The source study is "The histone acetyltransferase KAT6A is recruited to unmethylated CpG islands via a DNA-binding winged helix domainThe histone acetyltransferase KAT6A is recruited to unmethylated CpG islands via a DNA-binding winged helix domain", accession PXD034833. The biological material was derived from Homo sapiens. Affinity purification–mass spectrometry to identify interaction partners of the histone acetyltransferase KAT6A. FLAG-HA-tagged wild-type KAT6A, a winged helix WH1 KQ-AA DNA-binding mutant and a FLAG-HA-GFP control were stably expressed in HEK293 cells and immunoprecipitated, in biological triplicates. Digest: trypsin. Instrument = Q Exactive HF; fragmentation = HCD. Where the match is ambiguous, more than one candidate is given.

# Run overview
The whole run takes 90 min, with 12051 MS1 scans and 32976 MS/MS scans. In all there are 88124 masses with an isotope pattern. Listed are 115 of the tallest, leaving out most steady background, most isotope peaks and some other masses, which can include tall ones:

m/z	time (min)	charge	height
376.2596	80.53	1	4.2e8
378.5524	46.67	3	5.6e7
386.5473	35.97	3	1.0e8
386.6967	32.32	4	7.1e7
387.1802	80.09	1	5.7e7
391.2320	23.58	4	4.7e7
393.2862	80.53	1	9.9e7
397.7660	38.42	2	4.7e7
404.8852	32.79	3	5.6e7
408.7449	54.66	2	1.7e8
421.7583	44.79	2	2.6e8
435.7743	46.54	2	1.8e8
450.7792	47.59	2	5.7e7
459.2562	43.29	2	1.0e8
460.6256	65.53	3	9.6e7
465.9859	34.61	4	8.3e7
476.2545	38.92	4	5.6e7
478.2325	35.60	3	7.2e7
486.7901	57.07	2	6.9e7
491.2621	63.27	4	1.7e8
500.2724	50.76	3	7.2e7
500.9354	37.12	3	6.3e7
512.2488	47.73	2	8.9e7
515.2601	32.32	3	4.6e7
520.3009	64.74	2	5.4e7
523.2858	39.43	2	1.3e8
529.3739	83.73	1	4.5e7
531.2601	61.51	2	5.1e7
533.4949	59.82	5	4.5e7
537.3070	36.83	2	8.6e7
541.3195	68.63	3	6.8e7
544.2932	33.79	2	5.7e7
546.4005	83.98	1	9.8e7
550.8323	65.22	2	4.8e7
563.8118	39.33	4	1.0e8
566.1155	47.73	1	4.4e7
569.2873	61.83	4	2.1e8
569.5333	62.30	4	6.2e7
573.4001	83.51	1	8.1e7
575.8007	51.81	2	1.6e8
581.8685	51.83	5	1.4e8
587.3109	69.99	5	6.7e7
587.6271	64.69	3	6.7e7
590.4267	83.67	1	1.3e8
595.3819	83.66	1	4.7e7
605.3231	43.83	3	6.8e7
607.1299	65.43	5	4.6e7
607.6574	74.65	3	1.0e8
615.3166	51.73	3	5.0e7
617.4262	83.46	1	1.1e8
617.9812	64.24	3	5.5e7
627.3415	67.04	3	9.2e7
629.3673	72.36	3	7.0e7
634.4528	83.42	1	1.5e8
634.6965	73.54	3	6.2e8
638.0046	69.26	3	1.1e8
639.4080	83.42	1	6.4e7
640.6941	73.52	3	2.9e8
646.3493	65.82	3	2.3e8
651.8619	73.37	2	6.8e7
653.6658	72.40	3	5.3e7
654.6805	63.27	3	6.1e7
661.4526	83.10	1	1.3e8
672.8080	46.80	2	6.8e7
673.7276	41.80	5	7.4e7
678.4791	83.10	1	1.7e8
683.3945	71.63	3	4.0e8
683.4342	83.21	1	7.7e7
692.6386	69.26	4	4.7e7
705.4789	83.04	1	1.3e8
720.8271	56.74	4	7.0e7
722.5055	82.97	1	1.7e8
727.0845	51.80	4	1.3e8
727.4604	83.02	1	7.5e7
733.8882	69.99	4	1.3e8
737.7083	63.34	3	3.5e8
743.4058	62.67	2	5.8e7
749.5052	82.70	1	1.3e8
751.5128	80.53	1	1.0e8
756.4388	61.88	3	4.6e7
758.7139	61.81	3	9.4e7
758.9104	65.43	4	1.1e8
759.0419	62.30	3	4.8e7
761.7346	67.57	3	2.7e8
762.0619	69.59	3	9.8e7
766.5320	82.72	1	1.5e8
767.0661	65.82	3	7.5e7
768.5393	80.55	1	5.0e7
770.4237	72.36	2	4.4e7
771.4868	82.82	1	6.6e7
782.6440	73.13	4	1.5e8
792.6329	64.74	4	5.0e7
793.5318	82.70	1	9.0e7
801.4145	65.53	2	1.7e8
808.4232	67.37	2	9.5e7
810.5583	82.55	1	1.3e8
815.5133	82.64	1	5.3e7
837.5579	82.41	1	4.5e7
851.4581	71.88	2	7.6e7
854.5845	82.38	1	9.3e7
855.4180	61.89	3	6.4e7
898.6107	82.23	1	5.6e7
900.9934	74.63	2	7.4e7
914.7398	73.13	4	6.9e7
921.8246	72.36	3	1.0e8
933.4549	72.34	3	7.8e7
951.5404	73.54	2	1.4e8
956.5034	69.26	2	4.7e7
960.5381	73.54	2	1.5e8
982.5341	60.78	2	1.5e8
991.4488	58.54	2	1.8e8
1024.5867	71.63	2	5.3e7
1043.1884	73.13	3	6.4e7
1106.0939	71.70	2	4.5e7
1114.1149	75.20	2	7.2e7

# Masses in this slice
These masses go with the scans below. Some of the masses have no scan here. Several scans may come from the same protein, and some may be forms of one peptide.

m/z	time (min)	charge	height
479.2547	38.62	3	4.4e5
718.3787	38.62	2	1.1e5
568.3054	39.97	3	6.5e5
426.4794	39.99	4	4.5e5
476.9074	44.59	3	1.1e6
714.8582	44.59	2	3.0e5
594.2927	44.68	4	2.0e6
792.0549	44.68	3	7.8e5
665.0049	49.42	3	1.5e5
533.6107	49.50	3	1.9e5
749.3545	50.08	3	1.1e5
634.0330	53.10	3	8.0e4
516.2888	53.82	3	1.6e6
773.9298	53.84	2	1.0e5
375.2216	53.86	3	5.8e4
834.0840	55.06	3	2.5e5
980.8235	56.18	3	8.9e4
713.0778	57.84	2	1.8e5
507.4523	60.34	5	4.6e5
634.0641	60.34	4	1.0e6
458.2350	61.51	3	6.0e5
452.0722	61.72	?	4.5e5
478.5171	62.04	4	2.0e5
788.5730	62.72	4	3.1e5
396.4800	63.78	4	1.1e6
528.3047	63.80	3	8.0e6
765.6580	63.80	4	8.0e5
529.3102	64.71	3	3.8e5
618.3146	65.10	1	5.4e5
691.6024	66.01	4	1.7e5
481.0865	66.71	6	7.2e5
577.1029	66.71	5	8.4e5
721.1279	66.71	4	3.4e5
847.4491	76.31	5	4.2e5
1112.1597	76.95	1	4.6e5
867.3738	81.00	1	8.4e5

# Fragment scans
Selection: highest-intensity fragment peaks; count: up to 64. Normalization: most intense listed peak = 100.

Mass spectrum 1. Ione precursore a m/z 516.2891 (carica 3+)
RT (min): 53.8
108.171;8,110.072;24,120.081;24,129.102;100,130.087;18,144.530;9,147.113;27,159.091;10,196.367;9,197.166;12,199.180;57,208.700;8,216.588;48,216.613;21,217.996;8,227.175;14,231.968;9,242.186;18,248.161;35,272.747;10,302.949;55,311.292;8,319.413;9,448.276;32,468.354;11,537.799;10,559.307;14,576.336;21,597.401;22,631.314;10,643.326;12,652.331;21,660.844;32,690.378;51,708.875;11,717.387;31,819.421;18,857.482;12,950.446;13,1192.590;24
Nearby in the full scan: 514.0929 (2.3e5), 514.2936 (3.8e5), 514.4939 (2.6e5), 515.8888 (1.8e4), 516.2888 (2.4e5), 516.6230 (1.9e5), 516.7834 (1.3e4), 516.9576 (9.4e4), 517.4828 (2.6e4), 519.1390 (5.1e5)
Suggested sequence: LLKLEMENQSLTK, confident
Protein: Girdin (CCDC88A, Q3V6T2)
Peak labels:
108.171;8 "n/a",110.072;24 "n/a",120.081;24 "n/a",129.102;100 "y1-H2O",130.087;18 "y1-NH3",144.530;9 "n/a",147.113;27 "y1",159.091;10 "n/a",196.367;9 "n/a",197.166;12 "n/a",199.180;57 "a2",208.700;8 "n/a",216.588;48 "n/a",216.613;21 "n/a",217.996;8 "n/a",227.175;14 "b2",231.968;9 "n/a",242.186;18 "int. LK",248.161;35 "y2",272.747;10 "n/a",302.949;55 "n/a",311.292;8 "n/a",319.413;9 "n/a",448.276;32 "y4",468.354;11 "b4",537.799;10 "n/a",559.307;14 "y5-NH3",576.336;21 "y5",597.401;22 "b5",631.314;10 "n/a",643.326;12 "n/a",652.331;21 "y11-NH3^2",660.844;32 "y11^2",690.378;51 "y6",708.875;11 "y12-NH3^2",717.387;31 "y12^2",819.421;18 "y7",857.482;12 "b7",950.446;13 "n/a",1192.590;24 "y10"

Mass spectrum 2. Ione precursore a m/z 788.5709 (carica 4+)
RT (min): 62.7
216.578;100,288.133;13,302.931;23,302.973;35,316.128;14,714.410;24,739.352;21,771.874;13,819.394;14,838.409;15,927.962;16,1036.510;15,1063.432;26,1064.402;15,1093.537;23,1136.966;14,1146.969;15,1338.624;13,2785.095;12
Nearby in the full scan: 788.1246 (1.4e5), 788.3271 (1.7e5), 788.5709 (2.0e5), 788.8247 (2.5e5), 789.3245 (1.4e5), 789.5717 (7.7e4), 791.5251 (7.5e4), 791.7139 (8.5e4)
Suggested sequence: not identified

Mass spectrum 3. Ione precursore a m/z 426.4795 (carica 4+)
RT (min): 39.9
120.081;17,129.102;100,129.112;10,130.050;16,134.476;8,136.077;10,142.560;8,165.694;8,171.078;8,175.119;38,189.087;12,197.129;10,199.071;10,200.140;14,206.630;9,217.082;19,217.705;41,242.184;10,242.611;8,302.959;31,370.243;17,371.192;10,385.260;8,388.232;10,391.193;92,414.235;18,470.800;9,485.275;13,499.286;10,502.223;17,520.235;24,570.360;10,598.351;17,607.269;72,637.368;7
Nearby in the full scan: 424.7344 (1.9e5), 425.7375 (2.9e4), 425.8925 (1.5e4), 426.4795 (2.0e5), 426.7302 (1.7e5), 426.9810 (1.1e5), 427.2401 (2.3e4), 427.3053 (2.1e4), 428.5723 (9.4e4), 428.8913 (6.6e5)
Suggested sequence: AKDVAIKQIESESER, confident
Protein: Mitogen-activated protein kinase kinase kinase 7 (MAP3K7, O43318)
Peak labels:
120.081;17 "n/a",129.102;100 "n/a",129.112;10 "imm. R",130.050;16 "n/a",134.476;8 "n/a",136.077;10 "n/a",142.560;8 "n/a",165.694;8 "n/a",171.078;8 "n/a",175.119;38 "y1",189.087;12 "int. ES-CO",197.129;10 "n/a",199.071;10 "int. ES-H2O",200.140;14 "b2",206.630;9 "n/a",217.082;19 "int. ES",217.705;41 "n/a",242.184;10 "int. IK",242.611;8 "n/a",302.959;31 "n/a",370.243;17 "int. IKQ",371.192;10 "int. QIE",385.260;8 "n/a",388.232;10 "n/a",391.193;92 "y3",414.235;18 "b4",470.800;9 "n/a",485.275;13 "b5",499.286;10 "int. KQIE",502.223;17 "y4-H2O",520.235;24 "y4",570.360;10 "a6",598.351;17 "b6",607.269;72 "y5",637.368;7 "n/a"

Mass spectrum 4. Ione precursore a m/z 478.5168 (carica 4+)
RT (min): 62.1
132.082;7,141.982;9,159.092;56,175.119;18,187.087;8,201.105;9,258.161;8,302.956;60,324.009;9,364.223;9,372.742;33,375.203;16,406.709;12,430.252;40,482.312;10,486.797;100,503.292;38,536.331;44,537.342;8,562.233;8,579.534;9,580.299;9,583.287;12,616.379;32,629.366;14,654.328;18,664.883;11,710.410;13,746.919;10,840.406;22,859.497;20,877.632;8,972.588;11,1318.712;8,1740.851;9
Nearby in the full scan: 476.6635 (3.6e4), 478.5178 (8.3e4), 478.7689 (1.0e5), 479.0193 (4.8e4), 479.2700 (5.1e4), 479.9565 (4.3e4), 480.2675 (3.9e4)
Suggested sequence: GSFKYAWVLDKLKAER, confident
Protein: Elongation factor 1-alpha 1 (EEF1A1, P68104) (or a close relative)
Peak labels:
132.082;7 "n/a",141.982;9 "n/a",159.092;56 "imm. W",175.119;18 "y1",187.087;8 "n/a",201.105;9 "n/a",258.161;8 "n/a",302.956;60 "n/a",324.009;9 "n/a",364.223;9 "y6-NH3^2",372.742;33 "y6^2",375.203;16 "y3",406.709;12 "n/a",430.252;40 "y7^2",482.312;10 "n/a",486.797;100 "y8^2",503.292;38 "y4",536.331;44 "y9^2",537.342;8 "n/a",562.233;8 "n/a",579.534;9 "n/a",580.299;9 "n/a",583.287;12 "b5",616.379;32 "y5",629.366;14 "y10^2",654.328;18 "b6",664.883;11 "y11^2",710.410;13 "n/a",746.919;10 "n/a",840.406;22 "b7",859.497;20 "y7",877.632;8 "n/a",972.588;11 "y8",1318.712;8 "n/a",1740.851;9 "n/a"

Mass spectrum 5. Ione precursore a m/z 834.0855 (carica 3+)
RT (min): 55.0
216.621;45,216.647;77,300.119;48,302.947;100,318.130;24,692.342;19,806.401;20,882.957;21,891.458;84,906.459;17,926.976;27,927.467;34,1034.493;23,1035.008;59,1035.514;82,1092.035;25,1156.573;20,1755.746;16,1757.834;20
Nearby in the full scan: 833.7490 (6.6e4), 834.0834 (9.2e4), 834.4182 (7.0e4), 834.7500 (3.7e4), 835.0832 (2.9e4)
Suggested sequence: TSELSEAPQKSLGHEVNELTSSR isolated at M+1, probable
Protein: Girdin (CCDC88A, Q3V6T2)
Peak labels:
216.621;45 "n/a",216.647;77 "n/a",300.119;48 "b3-H2O",302.947;100 "n/a",318.130;24 "b3",692.342;19 "n/a",806.401;20 "y7",882.957;21 "y16-NH3^2",891.458;84 "y16^2",906.459;17 "n/a",926.976;27 "y17^2",927.467;34 "n/a",1034.493;23 "y9",1035.008;59 "y19^2",1035.514;82 "y19^2 M+1",1092.035;25 "n/a",1156.573;20 "n/a",1755.746;16 "n/a",1757.834;20 "n/a"

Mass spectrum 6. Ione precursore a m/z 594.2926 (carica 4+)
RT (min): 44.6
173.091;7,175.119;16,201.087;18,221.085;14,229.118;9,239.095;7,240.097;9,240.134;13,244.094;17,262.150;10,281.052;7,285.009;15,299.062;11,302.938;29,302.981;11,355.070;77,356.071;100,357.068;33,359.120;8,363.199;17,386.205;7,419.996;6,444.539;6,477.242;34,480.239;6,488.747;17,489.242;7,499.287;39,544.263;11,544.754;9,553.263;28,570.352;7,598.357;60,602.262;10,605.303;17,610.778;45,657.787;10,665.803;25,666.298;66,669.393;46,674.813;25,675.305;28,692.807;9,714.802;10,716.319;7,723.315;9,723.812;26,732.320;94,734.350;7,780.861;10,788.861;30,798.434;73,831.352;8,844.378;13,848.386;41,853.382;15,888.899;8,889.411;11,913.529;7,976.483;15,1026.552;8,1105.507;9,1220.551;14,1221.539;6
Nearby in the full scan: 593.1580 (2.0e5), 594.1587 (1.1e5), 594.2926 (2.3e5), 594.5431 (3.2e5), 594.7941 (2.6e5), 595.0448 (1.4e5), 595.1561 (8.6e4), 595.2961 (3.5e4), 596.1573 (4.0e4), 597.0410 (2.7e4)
Suggested sequence: KQELVAELDQDEKDQQNTSR, confident
Protein: Mitogen-activated protein kinase kinase kinase 7 (MAP3K7, O43318)
Peak labels:
173.091;7 "int. AE-CO",175.119;16 "y1",201.087;18 "int. AE",221.085;14 "n/a",229.118;9 "int. LD",239.095;7 "n/a",240.097;9 "n/a",240.134;13 "b2-NH3",244.094;17 "int. DQ",262.150;10 "y2",281.052;7 "n/a",285.009;15 "n/a",299.062;11 "n/a",302.938;29 "n/a",302.981;11 "n/a",355.070;77 "n/a",356.071;100 "n/a",357.068;33 "n/a",359.120;8 "int. DQD",363.199;17 "y3",386.205;7 "b3",419.996;6 "n/a",444.539;6 "n/a",477.242;34 "y4",480.239;6 "y8-NH3^2",488.747;17 "y8^2",489.242;7 "n/a",499.287;39 "b4",544.263;11 "y9-H2O^2",544.754;9 "y9-NH3^2",553.263;28 "y9^2",570.352;7 "n/a",598.357;60 "b5",602.262;10 "y10-NH3^2",605.303;17 "y5",610.778;45 "y10^2",657.787;10 "n/a",665.803;25 "y11-H2O^2",666.298;66 "y11-NH3^2",669.393;46 "b6",674.813;25 "y11^2",675.305;28 "n/a",692.807;9 "n/a",714.802;10 "n/a",716.319;7 "n/a",723.315;9 "y12-H2O^2",723.812;26 "y12-NH3^2",732.320;94 "y12^2",734.350;7 "n/a",780.861;10 "n/a",788.861;30 "y13^2",798.434;73 "b7",831.352;8 "y7-NH3",844.378;13 "y14-H2O^2",848.386;41 "y7",853.382;15 "y14^2",888.899;8 "y15^2",889.411;11 "n/a",913.529;7 "n/a",976.483;15 "y8",1026.552;8 "b9",1105.507;9 "y9",1220.551;14 "y10",1221.539;6 "n/a"

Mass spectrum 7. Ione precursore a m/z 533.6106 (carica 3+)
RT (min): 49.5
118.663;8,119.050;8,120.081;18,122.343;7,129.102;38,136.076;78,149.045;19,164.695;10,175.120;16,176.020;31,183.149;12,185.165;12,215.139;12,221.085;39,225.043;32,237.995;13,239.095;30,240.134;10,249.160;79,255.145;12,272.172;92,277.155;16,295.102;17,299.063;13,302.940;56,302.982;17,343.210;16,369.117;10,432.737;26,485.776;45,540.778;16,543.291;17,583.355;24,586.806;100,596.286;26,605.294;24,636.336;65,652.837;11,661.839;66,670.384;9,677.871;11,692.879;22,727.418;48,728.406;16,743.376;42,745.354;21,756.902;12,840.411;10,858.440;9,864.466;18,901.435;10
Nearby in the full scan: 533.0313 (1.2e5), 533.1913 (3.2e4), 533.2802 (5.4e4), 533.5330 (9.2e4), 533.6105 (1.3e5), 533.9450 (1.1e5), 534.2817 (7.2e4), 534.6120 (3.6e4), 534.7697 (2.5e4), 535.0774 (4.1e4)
Suggested sequence: IYLESEHGSPLTPR, confident
Protein: BCL11 transcription factor A (BCL11A, Q9H165)
Peak labels:
118.663;8 "n/a",119.050;8 "n/a",120.081;18 "n/a",122.343;7 "n/a",129.102;38 "n/a",136.076;78 "imm. Y",149.045;19 "n/a",164.695;10 "n/a",175.120;16 "y1",176.020;31 "n/a",183.149;12 "n/a",185.165;12 "n/a",215.139;12 "int. LT",221.085;39 "n/a",225.043;32 "n/a",237.995;13 "n/a",239.095;30 "n/a",240.134;10 "n/a",249.160;79 "a2",255.145;12 "y2-NH3",272.172;92 "y2",277.155;16 "b2",295.102;17 "n/a",299.063;13 "n/a",302.940;56 "n/a",302.982;17 "n/a",343.210;16 "n/a",369.117;10 "n/a",432.737;26 "y8^2",485.776;45 "n/a",540.778;16 "y10^2",543.291;17 "n/a",583.355;24 "y5",586.806;100 "n/a",596.286;26 "y11-H2O^2",605.294;24 "y11^2",636.336;65 "n/a",652.837;11 "y12-H2O^2",661.839;66 "y12^2",670.384;9 "y6",677.871;11 "n/a",692.879;22 "n/a",727.418;48 "y7",728.406;16 "n/a",743.376;42 "y13^2",745.354;21 "n/a",756.902;12 "n/a",840.411;10 "n/a",858.440;9 "n/a",864.466;18 "y8",901.435;10 "n/a"

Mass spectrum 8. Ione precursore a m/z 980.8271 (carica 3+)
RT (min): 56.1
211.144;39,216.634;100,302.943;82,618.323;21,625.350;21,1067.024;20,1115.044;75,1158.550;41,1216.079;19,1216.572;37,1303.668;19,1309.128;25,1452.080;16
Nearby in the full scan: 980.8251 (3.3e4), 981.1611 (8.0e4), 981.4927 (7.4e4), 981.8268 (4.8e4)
Suggested sequence: LPISVDSPPAAADSNTTAASNVDKVQESR, probable
Protein: Girdin (CCDC88A, Q3V6T2)
Peak labels:
211.144;39 "b2",216.634;100 "n/a",302.943;82 "n/a",618.323;21 "y5",625.350;21 "b6",1067.024;20 "n/a",1115.044;75 "y22^2",1158.550;41 "y23^2",1216.079;19 "y24^2",1216.572;37 "y24^2 M+1",1303.668;19 "y12",1309.128;25 "y26^2",1452.080;16 "n/a"

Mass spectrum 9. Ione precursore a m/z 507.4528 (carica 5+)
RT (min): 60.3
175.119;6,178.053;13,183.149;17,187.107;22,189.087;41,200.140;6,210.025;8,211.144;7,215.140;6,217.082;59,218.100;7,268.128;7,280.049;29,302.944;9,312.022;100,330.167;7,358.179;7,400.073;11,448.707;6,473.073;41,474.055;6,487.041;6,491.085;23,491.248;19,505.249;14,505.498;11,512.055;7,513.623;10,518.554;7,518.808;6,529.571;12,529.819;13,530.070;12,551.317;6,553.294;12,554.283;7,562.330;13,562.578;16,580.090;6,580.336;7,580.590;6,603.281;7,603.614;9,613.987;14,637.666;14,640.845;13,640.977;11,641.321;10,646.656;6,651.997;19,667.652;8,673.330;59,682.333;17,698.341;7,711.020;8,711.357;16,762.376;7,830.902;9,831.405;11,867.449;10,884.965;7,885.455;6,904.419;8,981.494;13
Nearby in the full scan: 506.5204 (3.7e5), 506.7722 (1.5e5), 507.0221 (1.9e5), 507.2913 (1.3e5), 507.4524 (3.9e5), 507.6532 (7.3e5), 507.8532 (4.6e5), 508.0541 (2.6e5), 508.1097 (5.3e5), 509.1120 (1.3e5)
Suggested sequence: SVSELPIM[Oxidation]HQDWLNGKEFKCR, confident
Peak labels:
175.119;6 "y1",178.053;13 "n/a",183.149;17 "n/a",187.107;22 "b2",189.087;41 "n/a",200.140;6 "n/a",210.025;8 "n/a",211.144;7 "n/a",215.140;6 "n/a",217.082;59 "n/a",218.100;7 "n/a",268.128;7 "n/a",280.049;29 "n/a",302.944;9 "n/a",312.022;100 "n/a",330.167;7 "int. SEL",358.179;7 "int. PIM[Oxidation]",400.073;11 "n/a",448.707;6 "n/a",473.073;41 "n/a",474.055;6 "n/a",487.041;6 "n/a",491.085;23 "n/a",491.248;19 "y8^2",505.249;14 "n/a",505.498;11 "n/a",512.055;7 "n/a",513.623;10 "n/a",518.554;7 "n/a",518.808;6 "n/a",529.571;12 "n/a",529.819;13 "n/a",530.070;12 "n/a",551.317;6 "n/a",553.294;12 "y4",554.283;7 "n/a",562.330;13 "n/a",562.578;16 "n/a",580.090;6 "n/a",580.336;7 "n/a",580.590;6 "n/a",603.281;7 "y14^3",603.614;9 "y14^3 M+1",613.987;14 "n/a",637.666;14 "n/a",640.845;13 "n/a",640.977;11 "y15^3",641.321;10 "n/a",646.656;6 "n/a",651.997;19 "n/a",667.652;8 "n/a",673.330;59 "y16^3",682.333;17 "y5",698.341;7 "y11^2",711.020;8 "y17^3",711.357;16 "y17^3 M+1",762.376;7 "y12^2",830.902;9 "y13^2",831.405;11 "y13^2 M+1",867.449;10 "y7",884.965;7 "n/a",885.455;6 "n/a",904.419;8 "y14^2",981.494;13 "y8"

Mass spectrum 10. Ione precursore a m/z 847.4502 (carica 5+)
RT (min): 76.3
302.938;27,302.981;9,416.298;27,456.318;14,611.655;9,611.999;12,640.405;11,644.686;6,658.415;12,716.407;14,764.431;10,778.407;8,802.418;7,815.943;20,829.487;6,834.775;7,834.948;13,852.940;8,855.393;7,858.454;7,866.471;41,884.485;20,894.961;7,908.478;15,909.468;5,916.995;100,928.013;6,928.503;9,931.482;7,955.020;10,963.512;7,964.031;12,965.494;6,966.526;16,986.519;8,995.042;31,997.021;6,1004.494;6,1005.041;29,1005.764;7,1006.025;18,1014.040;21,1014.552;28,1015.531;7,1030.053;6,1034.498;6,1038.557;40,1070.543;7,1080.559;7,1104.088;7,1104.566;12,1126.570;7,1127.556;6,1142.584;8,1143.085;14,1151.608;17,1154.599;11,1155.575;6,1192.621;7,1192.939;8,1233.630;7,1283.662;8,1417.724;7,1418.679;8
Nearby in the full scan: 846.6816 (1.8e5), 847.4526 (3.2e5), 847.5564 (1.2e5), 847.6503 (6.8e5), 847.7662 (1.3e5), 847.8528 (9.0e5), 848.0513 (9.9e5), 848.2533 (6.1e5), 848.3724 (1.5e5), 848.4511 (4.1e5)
Suggested sequence: TLKLTTPTYGDLNHLVSATMSGVTTSLRFP[Oxidation]GQLNADLRK, confident
Protein: Tubulin beta-6 chain (TUBB6, Q9BUF5)
Peak labels:
302.938;27 "n/a",302.981;9 "n/a",416.298;27 "y3",456.318;14 "b4",611.655;9 "n/a",611.999;12 "n/a",640.405;11 "b6-H2O",644.686;6 "y17^3",658.415;12 "b6",716.407;14 "y6",764.431;10 "n/a",778.407;8 "b14^2",802.418;7 "n/a",815.943;20 "y14^2",829.487;6 "y7",834.775;7 "b24^3",834.948;13 "b15^2",852.940;8 "n/a",855.393;7 "n/a",858.454;7 "n/a",866.471;41 "y15^2",884.485;20 "b16^2",894.961;7 "n/a",908.478;15 "y16-NH3^2",909.468;5 "n/a",916.995;100 "y16^2",928.013;6 "b17^2",928.503;9 "n/a",931.482;7 "n/a",955.020;10 "b18-NH3^2",963.512;7 "b18^2",964.031;12 "n/a",965.494;6 "n/a",966.526;16 "y17^2",986.519;8 "y18-NH3^2",995.042;31 "y18^2",997.021;6 "n/a",1004.494;6 "n/a",1005.041;29 "b19-H2O^2",1005.764;7 "n/a",1006.025;18 "n/a",1014.040;21 "b19^2",1014.552;28 "y9",1015.531;7 "n/a",1030.053;6 "y19-NH3^2",1034.498;6 "n/a",1038.557;40 "y19^2",1070.543;7 "b20-H2O^2",1080.559;7 "n/a",1104.088;7 "y20^2",1104.566;12 "n/a",1126.570;7 "y31^3",1127.556;6 "n/a",1142.584;8 "b22-H2O^2",1143.085;14 "b22-NH3^2",1151.608;17 "b22^2",1154.599;11 "y21^2",1155.575;6 "n/a",1192.621;7 "y33^3",1192.939;8 "n/a",1233.630;7 "y23^2",1283.662;8 "n/a",1417.724;7 "n/a",1418.679;8 "n/a"

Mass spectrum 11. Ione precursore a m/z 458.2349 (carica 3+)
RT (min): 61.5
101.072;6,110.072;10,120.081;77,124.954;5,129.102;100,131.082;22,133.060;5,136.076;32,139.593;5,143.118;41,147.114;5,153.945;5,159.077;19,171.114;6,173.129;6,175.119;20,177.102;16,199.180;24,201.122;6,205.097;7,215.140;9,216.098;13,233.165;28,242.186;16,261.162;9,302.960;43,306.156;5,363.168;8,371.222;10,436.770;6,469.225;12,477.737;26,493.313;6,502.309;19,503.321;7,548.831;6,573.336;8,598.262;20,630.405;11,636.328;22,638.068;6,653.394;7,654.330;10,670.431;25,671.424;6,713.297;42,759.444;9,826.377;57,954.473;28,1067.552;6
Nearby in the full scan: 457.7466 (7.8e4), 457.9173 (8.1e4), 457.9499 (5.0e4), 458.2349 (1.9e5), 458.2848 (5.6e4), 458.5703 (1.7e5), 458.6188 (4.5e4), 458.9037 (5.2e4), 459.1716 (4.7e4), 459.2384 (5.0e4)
Suggested sequence: TGFLKIDEYMR, confident
Protein: Protein phosphatase 1B (PPM1B, O75688)
Peak labels:
101.072;6 "n/a",110.072;10 "n/a",120.081;77 "imm. F",124.954;5 "n/a",129.102;100 "n/a",131.082;22 "a2",133.060;5 "n/a",136.076;32 "imm. Y",139.593;5 "n/a",143.118;41 "n/a",147.114;5 "n/a",153.945;5 "n/a",159.077;19 "b2",171.114;6 "n/a",173.129;6 "n/a",175.119;20 "y1",177.102;16 "int. GF-CO",199.180;24 "n/a",201.122;6 "n/a",205.097;7 "int. GF",215.140;9 "n/a",216.098;13 "n/a",233.165;28 "int. FL-CO",242.186;16 "int. LK",261.162;9 "int. FL",302.960;43 "n/a",306.156;5 "y2",363.168;8 "n/a",371.222;10 "n/a",436.770;6 "n/a",469.225;12 "y3",477.737;26 "y7^2",493.313;6 "n/a",502.309;19 "n/a",503.321;7 "n/a",548.831;6 "n/a",573.336;8 "n/a",598.262;20 "y4",630.405;11 "n/a",636.328;22 "y10^2",638.068;6 "n/a",653.394;7 "n/a",654.330;10 "n/a",670.431;25 "n/a",671.424;6 "n/a",713.297;42 "y5",759.444;9 "n/a",826.377;57 "y6",954.473;28 "y7",1067.552;6 "b9"

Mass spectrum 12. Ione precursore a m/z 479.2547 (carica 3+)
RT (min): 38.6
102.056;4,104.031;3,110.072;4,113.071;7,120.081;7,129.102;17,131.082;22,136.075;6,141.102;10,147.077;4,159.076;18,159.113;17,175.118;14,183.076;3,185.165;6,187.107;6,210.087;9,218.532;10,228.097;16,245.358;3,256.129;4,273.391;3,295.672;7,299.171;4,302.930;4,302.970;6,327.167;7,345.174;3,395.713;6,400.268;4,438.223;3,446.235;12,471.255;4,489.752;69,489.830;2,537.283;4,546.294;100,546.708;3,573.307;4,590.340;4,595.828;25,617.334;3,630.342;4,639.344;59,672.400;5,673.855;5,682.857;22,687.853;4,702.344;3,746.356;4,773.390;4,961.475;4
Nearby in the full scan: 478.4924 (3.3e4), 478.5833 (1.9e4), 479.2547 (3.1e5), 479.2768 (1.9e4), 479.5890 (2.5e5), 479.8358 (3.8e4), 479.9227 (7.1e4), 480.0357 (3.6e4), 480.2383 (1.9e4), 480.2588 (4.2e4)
Suggested sequence: ASSVISTAEGTTRR, confident
Protein: Girdin (CCDC88A, Q3V6T2)
Peak labels:
102.056;4 "imm. E",104.031;3 "n/a",110.072;4 "n/a",113.071;7 "n/a",120.081;7 "n/a",129.102;17 "n/a",131.082;22 "a2",136.075;6 "n/a",141.102;10 "n/a",147.077;4 "n/a",159.076;18 "b2",159.113;17 "int. SV-CO",175.118;14 "y1",183.076;3 "n/a",185.165;6 "n/a",187.107;6 "int. SV",210.087;9 "n/a",218.532;10 "n/a",228.097;16 "b3-H2O",245.358;3 "n/a",256.129;4 "n/a",273.391;3 "n/a",295.672;7 "y5^2",299.171;4 "n/a",302.930;4 "n/a",302.970;6 "n/a",327.167;7 "b4-H2O",345.174;3 "b4",395.713;6 "y7^2",400.268;4 "n/a",438.223;3 "n/a",446.235;12 "y8^2",471.255;4 "n/a",489.752;69 "y9^2",489.830;2 "n/a",537.283;4 "y10-H2O^2",546.294;100 "y10^2",546.708;3 "n/a",573.307;4 "y5-NH3",590.340;4 "y5",595.828;25 "y11^2",617.334;3 "n/a",630.342;4 "y12-H2O^2",639.344;59 "y12^2",672.400;5 "n/a",673.855;5 "y13-H2O^2",682.857;22 "y13^2",687.853;4 "n/a",702.344;3 "y6-NH3",746.356;4 "n/a",773.390;4 "y7-NH3",961.475;4 "y9-NH3"

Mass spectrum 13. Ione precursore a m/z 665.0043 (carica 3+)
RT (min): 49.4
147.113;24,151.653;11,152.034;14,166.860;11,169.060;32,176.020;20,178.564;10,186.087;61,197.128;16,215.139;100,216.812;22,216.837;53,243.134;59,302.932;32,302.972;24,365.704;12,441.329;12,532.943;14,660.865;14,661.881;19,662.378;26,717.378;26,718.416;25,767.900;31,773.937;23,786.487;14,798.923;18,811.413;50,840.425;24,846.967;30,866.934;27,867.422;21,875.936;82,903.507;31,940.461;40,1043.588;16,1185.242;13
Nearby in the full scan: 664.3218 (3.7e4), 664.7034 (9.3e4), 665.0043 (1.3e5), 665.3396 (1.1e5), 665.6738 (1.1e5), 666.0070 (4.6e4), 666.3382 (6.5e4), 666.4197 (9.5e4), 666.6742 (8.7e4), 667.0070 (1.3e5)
Suggested sequence: LEESTNYNQQLRQELK, confident
Protein: Girdin (CCDC88A, Q3V6T2)
Peak labels:
147.113;24 "y1",151.653;11 "n/a",152.034;14 "n/a",166.860;11 "n/a",169.060;32 "n/a",176.020;20 "n/a",178.564;10 "n/a",186.087;61 "n/a",197.128;16 "n/a",215.139;100 "a2",216.812;22 "n/a",216.837;53 "n/a",243.134;59 "b2",302.932;32 "n/a",302.972;24 "n/a",365.704;12 "n/a",441.329;12 "n/a",532.943;14 "n/a",660.865;14 "n/a",661.881;19 "n/a",662.378;26 "n/a",717.378;26 "y11^2",718.416;25 "n/a",767.900;31 "y12^2",773.937;23 "n/a",786.487;14 "y6",798.923;18 "n/a",811.413;50 "y13^2",840.425;24 "n/a",846.967;30 "n/a",866.934;27 "y14-H2O^2",867.422;21 "b14^2",875.936;82 "y14^2",903.507;31 "n/a",940.461;40 "y15^2",1043.588;16 "n/a",1185.242;13 "n/a"

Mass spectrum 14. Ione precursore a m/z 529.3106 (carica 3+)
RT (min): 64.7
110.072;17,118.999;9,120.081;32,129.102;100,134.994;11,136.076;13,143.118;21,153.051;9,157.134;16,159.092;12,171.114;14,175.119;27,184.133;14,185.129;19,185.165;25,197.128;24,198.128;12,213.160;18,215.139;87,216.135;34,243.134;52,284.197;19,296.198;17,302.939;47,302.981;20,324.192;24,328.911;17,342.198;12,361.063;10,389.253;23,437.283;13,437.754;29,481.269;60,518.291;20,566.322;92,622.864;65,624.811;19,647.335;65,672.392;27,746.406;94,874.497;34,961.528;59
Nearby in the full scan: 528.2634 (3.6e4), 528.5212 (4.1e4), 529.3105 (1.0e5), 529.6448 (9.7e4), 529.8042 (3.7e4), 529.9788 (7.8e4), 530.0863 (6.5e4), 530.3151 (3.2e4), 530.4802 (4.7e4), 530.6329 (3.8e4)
Suggested sequence: ELVLAVSKVEELTR, confident
Protein: Apoptosis-stimulating of p53 protein 2 (TP53BP2, Q13625)
Peak labels:
110.072;17 "n/a",118.999;9 "n/a",120.081;32 "n/a",129.102;100 "n/a",134.994;11 "n/a",136.076;13 "n/a",143.118;21 "int. AV-CO",153.051;9 "n/a",157.134;16 "int. LA-CO",159.092;12 "n/a",171.114;14 "int. AV",175.119;27 "y1",184.133;14 "n/a",185.129;19 "int. LA",185.165;25 "int. LV-CO",197.128;24 "n/a",198.128;12 "n/a",213.160;18 "int. LV",215.139;87 "a2",216.135;34 "int. SK",243.134;52 "b2",284.197;19 "int. VLA",296.198;17 "n/a",302.939;47 "n/a",302.981;20 "n/a",324.192;24 "b3-H2O",328.911;17 "n/a",342.198;12 "b3",361.063;10 "n/a",389.253;23 "y3",437.283;13 "n/a",437.754;29 "y7^2",481.269;60 "y8^2",518.291;20 "y4",566.322;92 "y10^2",622.864;65 "y11^2",624.811;19 "n/a",647.335;65 "y5",672.392;27 "y12^2",746.406;94 "y6",874.497;34 "y7",961.528;59 "y8"

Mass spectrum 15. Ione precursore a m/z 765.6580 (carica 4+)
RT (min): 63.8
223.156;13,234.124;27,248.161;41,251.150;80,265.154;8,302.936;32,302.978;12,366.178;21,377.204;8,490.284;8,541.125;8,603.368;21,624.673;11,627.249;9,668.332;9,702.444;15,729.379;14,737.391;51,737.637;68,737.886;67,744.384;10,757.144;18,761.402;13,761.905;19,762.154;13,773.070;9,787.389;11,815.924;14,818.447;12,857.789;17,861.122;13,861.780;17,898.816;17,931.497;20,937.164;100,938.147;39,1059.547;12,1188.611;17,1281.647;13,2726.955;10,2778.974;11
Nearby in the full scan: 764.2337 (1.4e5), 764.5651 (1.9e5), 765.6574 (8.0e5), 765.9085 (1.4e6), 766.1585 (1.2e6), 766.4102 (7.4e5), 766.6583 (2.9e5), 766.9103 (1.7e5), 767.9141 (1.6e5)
Suggested sequence: LHDIEFYKARVEELKEDNQVLLETK, probable
Protein: Girdin (CCDC88A, Q3V6T2)
Peak labels:
223.156;13 "a2",234.124;27 "n/a",248.161;41 "y2",251.150;80 "b2",265.154;8 "n/a",302.936;32 "n/a",302.978;12 "n/a",366.178;21 "b3",377.204;8 "y3",490.284;8 "y4",541.125;8 "n/a",603.368;21 "y5",624.673;11 "b15^3",627.249;9 "n/a",668.332;9 "n/a",702.444;15 "y6",729.379;14 "n/a",737.391;51 "y24^4",737.637;68 "y24^4 M+1",737.886;67 "y24^4 M+2",744.384;10 "n/a",757.144;18 "n/a",761.402;13 "precursor-NH3^4",761.905;19 "n/a",762.154;13 "n/a",773.070;9 "n/a",787.389;11 "n/a",815.924;14 "b13^2",818.447;12 "n/a",857.789;17 "n/a",861.122;13 "y21^3",861.780;17 "n/a",898.816;17 "y22^3",931.497;20 "n/a",937.164;100 "y23^3",938.147;39 "b23^3",1059.547;12 "n/a",1188.611;17 "y10",1281.647;13 "n/a",2726.955;10 "n/a",2778.974;11 "n/a"

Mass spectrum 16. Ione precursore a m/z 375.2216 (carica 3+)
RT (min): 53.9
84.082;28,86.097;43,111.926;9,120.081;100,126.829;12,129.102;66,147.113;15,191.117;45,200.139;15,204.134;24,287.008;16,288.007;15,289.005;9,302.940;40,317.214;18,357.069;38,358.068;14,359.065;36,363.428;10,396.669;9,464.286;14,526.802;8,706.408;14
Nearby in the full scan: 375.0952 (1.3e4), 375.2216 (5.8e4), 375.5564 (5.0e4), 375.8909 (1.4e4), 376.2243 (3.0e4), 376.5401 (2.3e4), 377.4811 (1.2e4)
Suggested sequence: AFAKELFLGK, confident
Protein: Complex I assembly factor ACAD9, mitochondrial (ACAD9, Q9H845)
Peak labels:
84.082;28 "imm. K-NH3",86.097;43 "imm. L/I",111.926;9 "n/a",120.081;100 "imm. F",126.829;12 "n/a",129.102;66 "y1-H2O",147.113;15 "y1",191.117;45 "a2",200.139;15 "int. AK",204.134;24 "y2",287.008;16 "n/a",288.007;15 "n/a",289.005;9 "n/a",302.940;40 "n/a",317.214;18 "y3",357.069;38 "n/a",358.068;14 "n/a",359.065;36 "n/a",363.428;10 "n/a",396.669;9 "n/a",464.286;14 "y4",526.802;8 "y9^2",706.408;14 "y6"

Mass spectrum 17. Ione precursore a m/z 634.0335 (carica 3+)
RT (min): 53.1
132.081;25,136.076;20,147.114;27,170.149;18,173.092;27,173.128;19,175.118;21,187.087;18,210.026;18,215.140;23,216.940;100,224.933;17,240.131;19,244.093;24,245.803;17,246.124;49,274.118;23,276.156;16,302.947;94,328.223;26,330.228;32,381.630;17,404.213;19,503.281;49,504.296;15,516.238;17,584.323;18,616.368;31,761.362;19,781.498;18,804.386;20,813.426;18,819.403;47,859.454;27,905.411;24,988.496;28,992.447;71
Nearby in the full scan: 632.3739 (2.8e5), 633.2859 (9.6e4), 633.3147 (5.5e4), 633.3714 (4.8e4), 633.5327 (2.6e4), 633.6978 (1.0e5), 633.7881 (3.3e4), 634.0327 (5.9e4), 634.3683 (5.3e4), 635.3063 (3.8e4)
Suggested sequence: LSKKVEILENEIVQEK isolated at M+1, probable
Protein: Girdin (CCDC88A, Q3V6T2)
Peak labels:
132.081;25 "n/a",136.076;20 "n/a",147.114;27 "y1",170.149;18 "n/a",173.092;27 "n/a",173.128;19 "a2",175.118;21 "n/a",187.087;18 "n/a",210.026;18 "n/a",215.140;23 "n/a",216.940;100 "n/a",224.933;17 "n/a",240.131;19 "n/a",244.093;24 "n/a",245.803;17 "n/a",246.124;49 "n/a",274.118;23 "n/a",276.156;16 "y2",302.947;94 "n/a",328.223;26 "n/a",330.228;32 "n/a",381.630;17 "n/a",404.213;19 "y3",503.281;49 "y4",504.296;15 "n/a",516.238;17 "n/a",584.323;18 "n/a",616.368;31 "y5",761.362;19 "n/a",781.498;18 "n/a",804.386;20 "n/a",813.426;18 "n/a",819.403;47 "n/a",859.454;27 "y7",905.411;24 "n/a",988.496;28 "y8",992.447;71 "n/a"

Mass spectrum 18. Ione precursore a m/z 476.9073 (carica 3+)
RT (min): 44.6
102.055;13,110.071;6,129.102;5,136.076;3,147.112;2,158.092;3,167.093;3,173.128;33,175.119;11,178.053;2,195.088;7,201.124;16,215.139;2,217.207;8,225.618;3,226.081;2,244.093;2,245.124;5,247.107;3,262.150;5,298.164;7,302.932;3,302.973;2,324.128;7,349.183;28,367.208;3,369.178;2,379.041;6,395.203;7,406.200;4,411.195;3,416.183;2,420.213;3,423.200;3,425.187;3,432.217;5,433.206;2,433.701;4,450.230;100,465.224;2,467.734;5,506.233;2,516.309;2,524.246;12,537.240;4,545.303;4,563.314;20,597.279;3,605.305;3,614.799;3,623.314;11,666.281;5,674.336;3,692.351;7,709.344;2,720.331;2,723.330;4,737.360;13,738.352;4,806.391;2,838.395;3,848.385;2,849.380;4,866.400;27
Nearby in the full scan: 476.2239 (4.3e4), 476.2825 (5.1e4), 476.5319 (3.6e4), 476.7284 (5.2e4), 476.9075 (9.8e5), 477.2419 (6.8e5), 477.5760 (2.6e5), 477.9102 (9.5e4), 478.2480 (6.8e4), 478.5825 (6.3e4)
Suggested sequence: SLGHEVNELTSSR, confident
Protein: Girdin (CCDC88A, Q3V6T2)
Peak labels:
102.055;13 "imm. E",110.071;6 "imm. H",129.102;5 "n/a",136.076;3 "n/a",147.112;2 "n/a",158.092;3 "y1-NH3",167.093;3 "int. GH-CO",173.128;33 "a2",175.119;11 "y1",178.053;2 "n/a",195.088;7 "int. GH",201.124;16 "b2",215.139;2 "int. LT",217.207;8 "n/a",225.618;3 "y4^2",226.081;2 "int. NE-H2O",244.093;2 "int. NE",245.124;5 "y2-NH3",247.107;3 "n/a",262.150;5 "y2",298.164;7 "n/a",302.932;3 "n/a",302.973;2 "n/a",324.128;7 "int. GHE",349.183;28 "y3",367.208;3 "a4",369.178;2 "b7^2",379.041;6 "n/a",395.203;7 "b4",406.200;4 "n/a",411.195;3 "n/a",416.183;2 "n/a",420.213;3 "n/a",423.200;3 "int. GHEV",425.187;3 "b8-NH3^2",432.217;5 "y4-H2O",433.206;2 "y4-NH3",433.701;4 "b8^2",450.230;100 "y4",465.224;2 "n/a",467.734;5 "n/a",506.233;2 "b5-H2O",516.309;2 "n/a",524.246;12 "b5",537.240;4 "n/a",545.303;4 "y5-H2O",563.314;20 "y5",597.279;3 "n/a",605.305;3 "b6-H2O",614.799;3 "y11^2",623.314;11 "b6",666.281;5 "n/a",674.336;3 "n/a",692.351;7 "y6",709.344;2 "n/a",720.331;2 "b7-NH3",723.330;4 "n/a",737.360;13 "b7",738.352;4 "n/a",806.391;2 "y7",838.395;3 "n/a",848.385;2 "b8-H2O",849.380;4 "b8-NH3",866.400;27 "b8"

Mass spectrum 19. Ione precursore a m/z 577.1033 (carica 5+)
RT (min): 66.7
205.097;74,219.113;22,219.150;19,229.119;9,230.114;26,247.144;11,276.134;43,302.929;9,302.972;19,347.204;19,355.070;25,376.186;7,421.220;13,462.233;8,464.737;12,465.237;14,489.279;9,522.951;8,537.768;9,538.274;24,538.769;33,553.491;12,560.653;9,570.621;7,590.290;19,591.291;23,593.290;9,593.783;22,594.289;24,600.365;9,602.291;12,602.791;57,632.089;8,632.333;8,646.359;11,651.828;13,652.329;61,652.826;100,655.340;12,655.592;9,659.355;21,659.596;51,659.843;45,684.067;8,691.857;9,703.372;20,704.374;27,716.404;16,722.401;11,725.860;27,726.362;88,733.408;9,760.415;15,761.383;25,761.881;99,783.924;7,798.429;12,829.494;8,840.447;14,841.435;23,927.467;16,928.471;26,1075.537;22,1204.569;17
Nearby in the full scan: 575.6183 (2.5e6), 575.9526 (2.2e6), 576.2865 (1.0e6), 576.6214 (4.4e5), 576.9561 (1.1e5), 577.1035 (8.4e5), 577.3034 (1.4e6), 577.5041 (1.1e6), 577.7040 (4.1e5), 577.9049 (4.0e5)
Suggested sequence: TQQMNNDLEKLTHELEKIGLNKER, probable
Protein: Girdin (CCDC88A, Q3V6T2)
Peak labels:
205.097;74 "n/a",219.113;22 "n/a",219.150;19 "n/a",229.119;9 "n/a",230.114;26 "b2",247.144;11 "n/a",276.134;43 "n/a",302.929;9 "n/a",302.972;19 "n/a",347.204;19 "n/a",355.070;25 "n/a",376.186;7 "n/a",421.220;13 "n/a",462.233;8 "n/a",464.737;12 "n/a",465.237;14 "n/a",489.279;9 "y12^3",522.951;8 "y13^3",537.768;9 "n/a",538.274;24 "n/a",538.769;33 "n/a",553.491;12 "n/a",560.653;9 "y14^3",570.621;7 "n/a",590.290;19 "n/a",591.291;23 "n/a",593.290;9 "n/a",593.783;22 "n/a",594.289;24 "n/a",600.365;9 "y10^2",602.291;12 "n/a",602.791;57 "n/a",632.089;8 "n/a",632.333;8 "n/a",646.359;11 "y16^3",651.828;13 "n/a",652.329;61 "n/a",652.826;100 "n/a",655.340;12 "n/a",655.592;9 "n/a",659.355;21 "n/a",659.596;51 "n/a",659.843;45 "n/a",684.067;8 "y17^3",691.857;9 "n/a",703.372;20 "n/a",704.374;27 "n/a",716.404;16 "y6",722.401;11 "y18^3",725.860;27 "n/a",726.362;88 "n/a",733.408;9 "y12^2",760.415;15 "y19^3",761.383;25 "n/a",761.881;99 "n/a",783.924;7 "y13^2",798.429;12 "y20^3",829.494;8 "y7",840.447;14 "n/a",841.435;23 "n/a",927.467;16 "y23^3",928.471;26 "n/a",1075.537;22 "n/a",1204.569;17 "n/a"
Probably co-isolated: GFAFVEFSHLQDATR/3 at m/z 575.62, with 205.097: b2, 276.134: b3, 347.204: y3, 462.233: y4, 590.290: y5, 703.372: y6

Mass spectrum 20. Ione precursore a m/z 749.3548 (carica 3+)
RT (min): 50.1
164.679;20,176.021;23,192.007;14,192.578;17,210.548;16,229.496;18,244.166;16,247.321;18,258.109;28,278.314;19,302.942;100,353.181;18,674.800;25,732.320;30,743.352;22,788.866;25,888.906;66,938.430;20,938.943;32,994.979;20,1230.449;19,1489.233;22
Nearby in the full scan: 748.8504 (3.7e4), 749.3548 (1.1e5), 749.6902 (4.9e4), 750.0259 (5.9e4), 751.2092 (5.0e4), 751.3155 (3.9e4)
Against scan 6, the neutral mass is about 128.10 Da lighter. Recurring here: scan 6's y11^2, y12^2, y13^2 and y15^2. Moved by the same mass: that scan's b3 to 258.109 (b2 here).
Suggested sequence: QELVAELDQDEKDQQNTSR, probable
Protein: Mitogen-activated protein kinase kinase kinase 7 (MAP3K7, O43318)
Peak labels:
164.679;20 "n/a",176.021;23 "n/a",192.007;14 "n/a",192.578;17 "n/a",210.548;16 "n/a",229.496;18 "n/a",244.166;16 "n/a",247.321;18 "n/a",258.109;28 "b2",278.314;19 "n/a",302.942;100 "n/a",353.181;18 "b3-H2O",674.800;25 "y11^2",732.320;30 "y12^2",743.352;22 "precursor-H2O^3",788.866;25 "y13^2",888.906;66 "y15^2",938.430;20 "y16^2",938.943;32 "n/a",994.979;20 "y17^2",1230.449;19 "n/a",1489.233;22 "n/a"

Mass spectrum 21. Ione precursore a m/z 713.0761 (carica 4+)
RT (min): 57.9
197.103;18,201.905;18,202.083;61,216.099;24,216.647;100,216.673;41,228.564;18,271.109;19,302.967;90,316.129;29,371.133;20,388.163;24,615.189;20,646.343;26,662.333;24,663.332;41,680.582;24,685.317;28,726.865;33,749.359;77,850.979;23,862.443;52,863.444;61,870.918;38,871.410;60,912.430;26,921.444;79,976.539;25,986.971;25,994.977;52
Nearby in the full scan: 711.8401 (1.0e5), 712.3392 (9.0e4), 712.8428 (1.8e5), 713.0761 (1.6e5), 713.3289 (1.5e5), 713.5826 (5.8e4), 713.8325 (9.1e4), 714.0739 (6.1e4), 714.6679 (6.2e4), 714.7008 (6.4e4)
Suggested sequence: not identified

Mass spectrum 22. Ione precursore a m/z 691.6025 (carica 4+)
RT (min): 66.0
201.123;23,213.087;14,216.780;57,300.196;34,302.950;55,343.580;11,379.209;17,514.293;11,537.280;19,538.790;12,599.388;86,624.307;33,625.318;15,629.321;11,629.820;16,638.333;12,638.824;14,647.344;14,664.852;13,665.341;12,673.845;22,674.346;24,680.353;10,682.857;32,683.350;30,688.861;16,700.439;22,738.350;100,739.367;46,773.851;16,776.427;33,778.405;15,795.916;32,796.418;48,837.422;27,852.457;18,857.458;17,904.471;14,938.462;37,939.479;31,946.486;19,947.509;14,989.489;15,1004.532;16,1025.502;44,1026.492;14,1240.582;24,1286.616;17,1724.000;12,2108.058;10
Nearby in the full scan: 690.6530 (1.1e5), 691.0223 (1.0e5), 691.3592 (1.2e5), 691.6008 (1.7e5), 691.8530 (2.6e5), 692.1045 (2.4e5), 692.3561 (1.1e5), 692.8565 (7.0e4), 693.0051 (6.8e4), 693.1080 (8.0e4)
Suggested sequence: RKELGAMAFSTTAINFSTVNSSAGFR, confident
Protein: Girdin (CCDC88A, Q3V6T2)
Peak labels:
201.123;23 "int. TV",213.087;14 "n/a",216.780;57 "n/a",300.196;34 "n/a",302.950;55 "n/a",343.580;11 "n/a",379.209;17 "y3",514.293;11 "n/a",537.280;19 "y5",538.790;12 "n/a",599.388;86 "n/a",624.307;33 "y6",625.318;15 "n/a",629.321;11 "n/a",629.820;16 "n/a",638.333;12 "b12-H2O^2",638.824;14 "b12-NH3^2",647.344;14 "b12^2",664.852;13 "n/a",665.341;12 "n/a",673.845;22 "b13-H2O^2",674.346;24 "b13-NH3^2",680.353;10 "n/a",682.857;32 "b13^2",683.350;30 "n/a",688.861;16 "n/a",700.439;22 "n/a",738.350;100 "y7",739.367;46 "n/a",773.851;16 "n/a",776.427;33 "n/a",778.405;15 "n/a",795.916;32 "n/a",796.418;48 "b15^2",837.422;27 "y8",852.457;18 "n/a",857.458;17 "b8",904.471;14 "b17-H2O^2",938.462;37 "y9",939.479;31 "n/a",946.486;19 "n/a",947.509;14 "n/a",989.489;15 "y19^2",1004.532;16 "b9",1025.502;44 "y10",1026.492;14 "n/a",1240.582;24 "n/a",1286.616;17 "y12",1724.000;12 "n/a",2108.058;10 "n/a"

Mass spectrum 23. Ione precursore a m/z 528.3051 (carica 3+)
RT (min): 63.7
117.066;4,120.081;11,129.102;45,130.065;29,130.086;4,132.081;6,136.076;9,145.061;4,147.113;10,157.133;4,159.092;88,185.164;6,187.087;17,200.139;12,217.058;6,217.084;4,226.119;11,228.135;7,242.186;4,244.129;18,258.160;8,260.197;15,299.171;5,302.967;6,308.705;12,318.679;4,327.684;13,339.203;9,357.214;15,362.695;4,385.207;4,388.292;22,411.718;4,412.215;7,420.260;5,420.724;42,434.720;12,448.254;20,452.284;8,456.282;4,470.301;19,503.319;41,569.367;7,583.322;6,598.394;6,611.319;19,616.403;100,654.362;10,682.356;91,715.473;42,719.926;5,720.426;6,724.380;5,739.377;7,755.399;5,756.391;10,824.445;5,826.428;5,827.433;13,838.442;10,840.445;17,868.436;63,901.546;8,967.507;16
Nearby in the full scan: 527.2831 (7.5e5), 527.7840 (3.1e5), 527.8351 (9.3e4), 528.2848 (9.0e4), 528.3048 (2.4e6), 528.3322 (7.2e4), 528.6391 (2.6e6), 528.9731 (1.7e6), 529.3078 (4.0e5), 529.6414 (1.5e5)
Suggested sequence: GSFK[Dimethyl]YAWVLDKLK, probable
Protein: Elongation factor 1-alpha 1 (EEF1A1, P68104) (or a close relative)
Peak labels:
117.066;4 "a2",120.081;11 "imm. F",129.102;45 "y1-H2O",130.065;29 "n/a",130.086;4 "y1-NH3",132.081;6 "n/a",136.076;9 "imm. Y",145.061;4 "b2",147.113;10 "y1",157.133;4 "n/a",159.092;88 "imm. W",185.164;6 "n/a",187.087;17 "n/a",200.139;12 "n/a",217.058;6 "n/a",217.084;4 "n/a",226.119;11 "n/a",228.135;7 "n/a",242.186;4 "y2-H2O",244.129;18 "int. DK",258.160;8 "n/a",260.197;15 "y2",299.171;5 "n/a",302.967;6 "n/a",308.705;12 "y5^2",318.679;4 "n/a",327.684;13 "n/a",339.203;9 "n/a",357.214;15 "int. LDK",362.695;4 "n/a",385.207;4 "n/a",388.292;22 "y3",411.718;4 "n/a",412.215;7 "n/a",420.260;5 "a4",420.724;42 "n/a",434.720;12 "b7^2",448.254;20 "b4",452.284;8 "n/a",456.282;4 "int. VLDK",470.301;19 "int. LDKL",503.319;41 "y4",569.367;7 "n/a",583.322;6 "a5",598.394;6 "y5-H2O",611.319;19 "b5",616.403;100 "y5",654.362;10 "a6",682.356;91 "b6",715.473;42 "y6",719.926;5 "y11^2",720.426;6 "y11^2 M+1",724.380;5 "n/a",739.377;7 "n/a",755.399;5 "n/a",756.391;10 "n/a",824.445;5 "n/a",826.428;5 "n/a",827.433;13 "n/a",838.442;10 "n/a",840.445;17 "a7",868.436;63 "b7",901.546;8 "y7",967.507;16 "b8"

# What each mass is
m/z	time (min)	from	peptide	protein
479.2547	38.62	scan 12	ASSVISTAEGTTRR	CCDC88A
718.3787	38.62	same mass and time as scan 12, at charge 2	ASSVISTAEGTTRR	CCDC88A
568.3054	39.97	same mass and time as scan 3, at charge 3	AKDVAIKQIESESER	MAP3K7
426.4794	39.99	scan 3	AKDVAIKQIESESER	MAP3K7
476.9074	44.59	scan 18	SLGHEVNELTSSR	CCDC88A
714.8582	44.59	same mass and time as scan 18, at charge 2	SLGHEVNELTSSR	CCDC88A
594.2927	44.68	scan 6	KQELVAELDQDEKDQQNTSR	MAP3K7
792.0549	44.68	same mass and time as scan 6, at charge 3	KQELVAELDQDEKDQQNTSR	MAP3K7
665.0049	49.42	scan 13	LEESTNYNQQLRQELK	CCDC88A
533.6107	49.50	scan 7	IYLESEHGSPLTPR	BCL11A
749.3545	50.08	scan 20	QELVAELDQDEKDQQNTSR	MAP3K7
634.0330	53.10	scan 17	LSKKVEILENEIVQEK isolated at M+1	CCDC88A
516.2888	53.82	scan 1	LLKLEMENQSLTK	CCDC88A
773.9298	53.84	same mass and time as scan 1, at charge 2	LLKLEMENQSLTK	CCDC88A
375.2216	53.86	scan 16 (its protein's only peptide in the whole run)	AFAKELFLGK	ACAD9 (rests on one peptide)
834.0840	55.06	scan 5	TSELSEAPQKSLGHEVNELTSSR isolated at M+1	CCDC88A
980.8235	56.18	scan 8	LPISVDSPPAAADSNTTAASNVDKVQESR	CCDC88A
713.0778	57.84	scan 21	unknown	-
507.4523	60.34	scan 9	SVSELPIM[Oxidation]HQDWLNGKEFKCR	-
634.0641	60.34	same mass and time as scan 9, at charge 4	SVSELPIM[Oxidation]HQDWLNGKEFKCR	-
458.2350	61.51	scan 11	TGFLKIDEYMR	PPM1B
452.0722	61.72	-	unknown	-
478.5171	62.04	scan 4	GSFKYAWVLDKLKAER	EEF1A1 (or a close relative)
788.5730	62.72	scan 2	unknown	-
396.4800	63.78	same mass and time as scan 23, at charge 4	GSFK[Dimethyl]YAWVLDKLK	EEF1A1 (or a close relative)
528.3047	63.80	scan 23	GSFK[Dimethyl]YAWVLDKLK	EEF1A1 (or a close relative)
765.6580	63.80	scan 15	LHDIEFYKARVEELKEDNQVLLETK	CCDC88A
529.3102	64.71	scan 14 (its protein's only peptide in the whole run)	ELVLAVSKVEELTR	TP53BP2 (rests on one peptide)
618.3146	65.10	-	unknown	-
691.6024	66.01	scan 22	RKELGAMAFSTTAINFSTVNSSAGFR	CCDC88A
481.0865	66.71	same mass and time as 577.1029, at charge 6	TQQMNNDLEKLTHELEKIGLNKER	CCDC88A
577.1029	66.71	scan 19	TQQMNNDLEKLTHELEKIGLNKER	CCDC88A
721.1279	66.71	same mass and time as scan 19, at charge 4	TQQMNNDLEKLTHELEKIGLNKER	CCDC88A
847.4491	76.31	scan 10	TLKLTTPTYGDLNHLVSATMSGVTTSLRFP[Oxidation]GQLNADLRK	TUBB6
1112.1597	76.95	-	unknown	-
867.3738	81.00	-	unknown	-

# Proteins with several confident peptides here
- Scans 1, 5, 8, 12, 13, 15, 17, 18, 19 and 22: 10 peptides of Girdin (CCDC88A, Q3V6T2). These scans cover residues 336-360, 439-474, 503-518, 918-941, 983-998, 1524-1549, 1805-1818 and 1831-1859 of its 1871 residues.
- Scans 3, 6 and 20: 3 peptides of Mitogen-activated protein kinase kinase kinase 7 (MAP3K7, O43318). These scans cover residues 57-71 and 547-566 of its 606 residues.
- Scans 4 and 23: 2 peptides of Elongation factor 1-alpha 1 (EEF1A1, P68104). These scans cover residues 52-67 of its 462 residues. Each could also come from a close relative.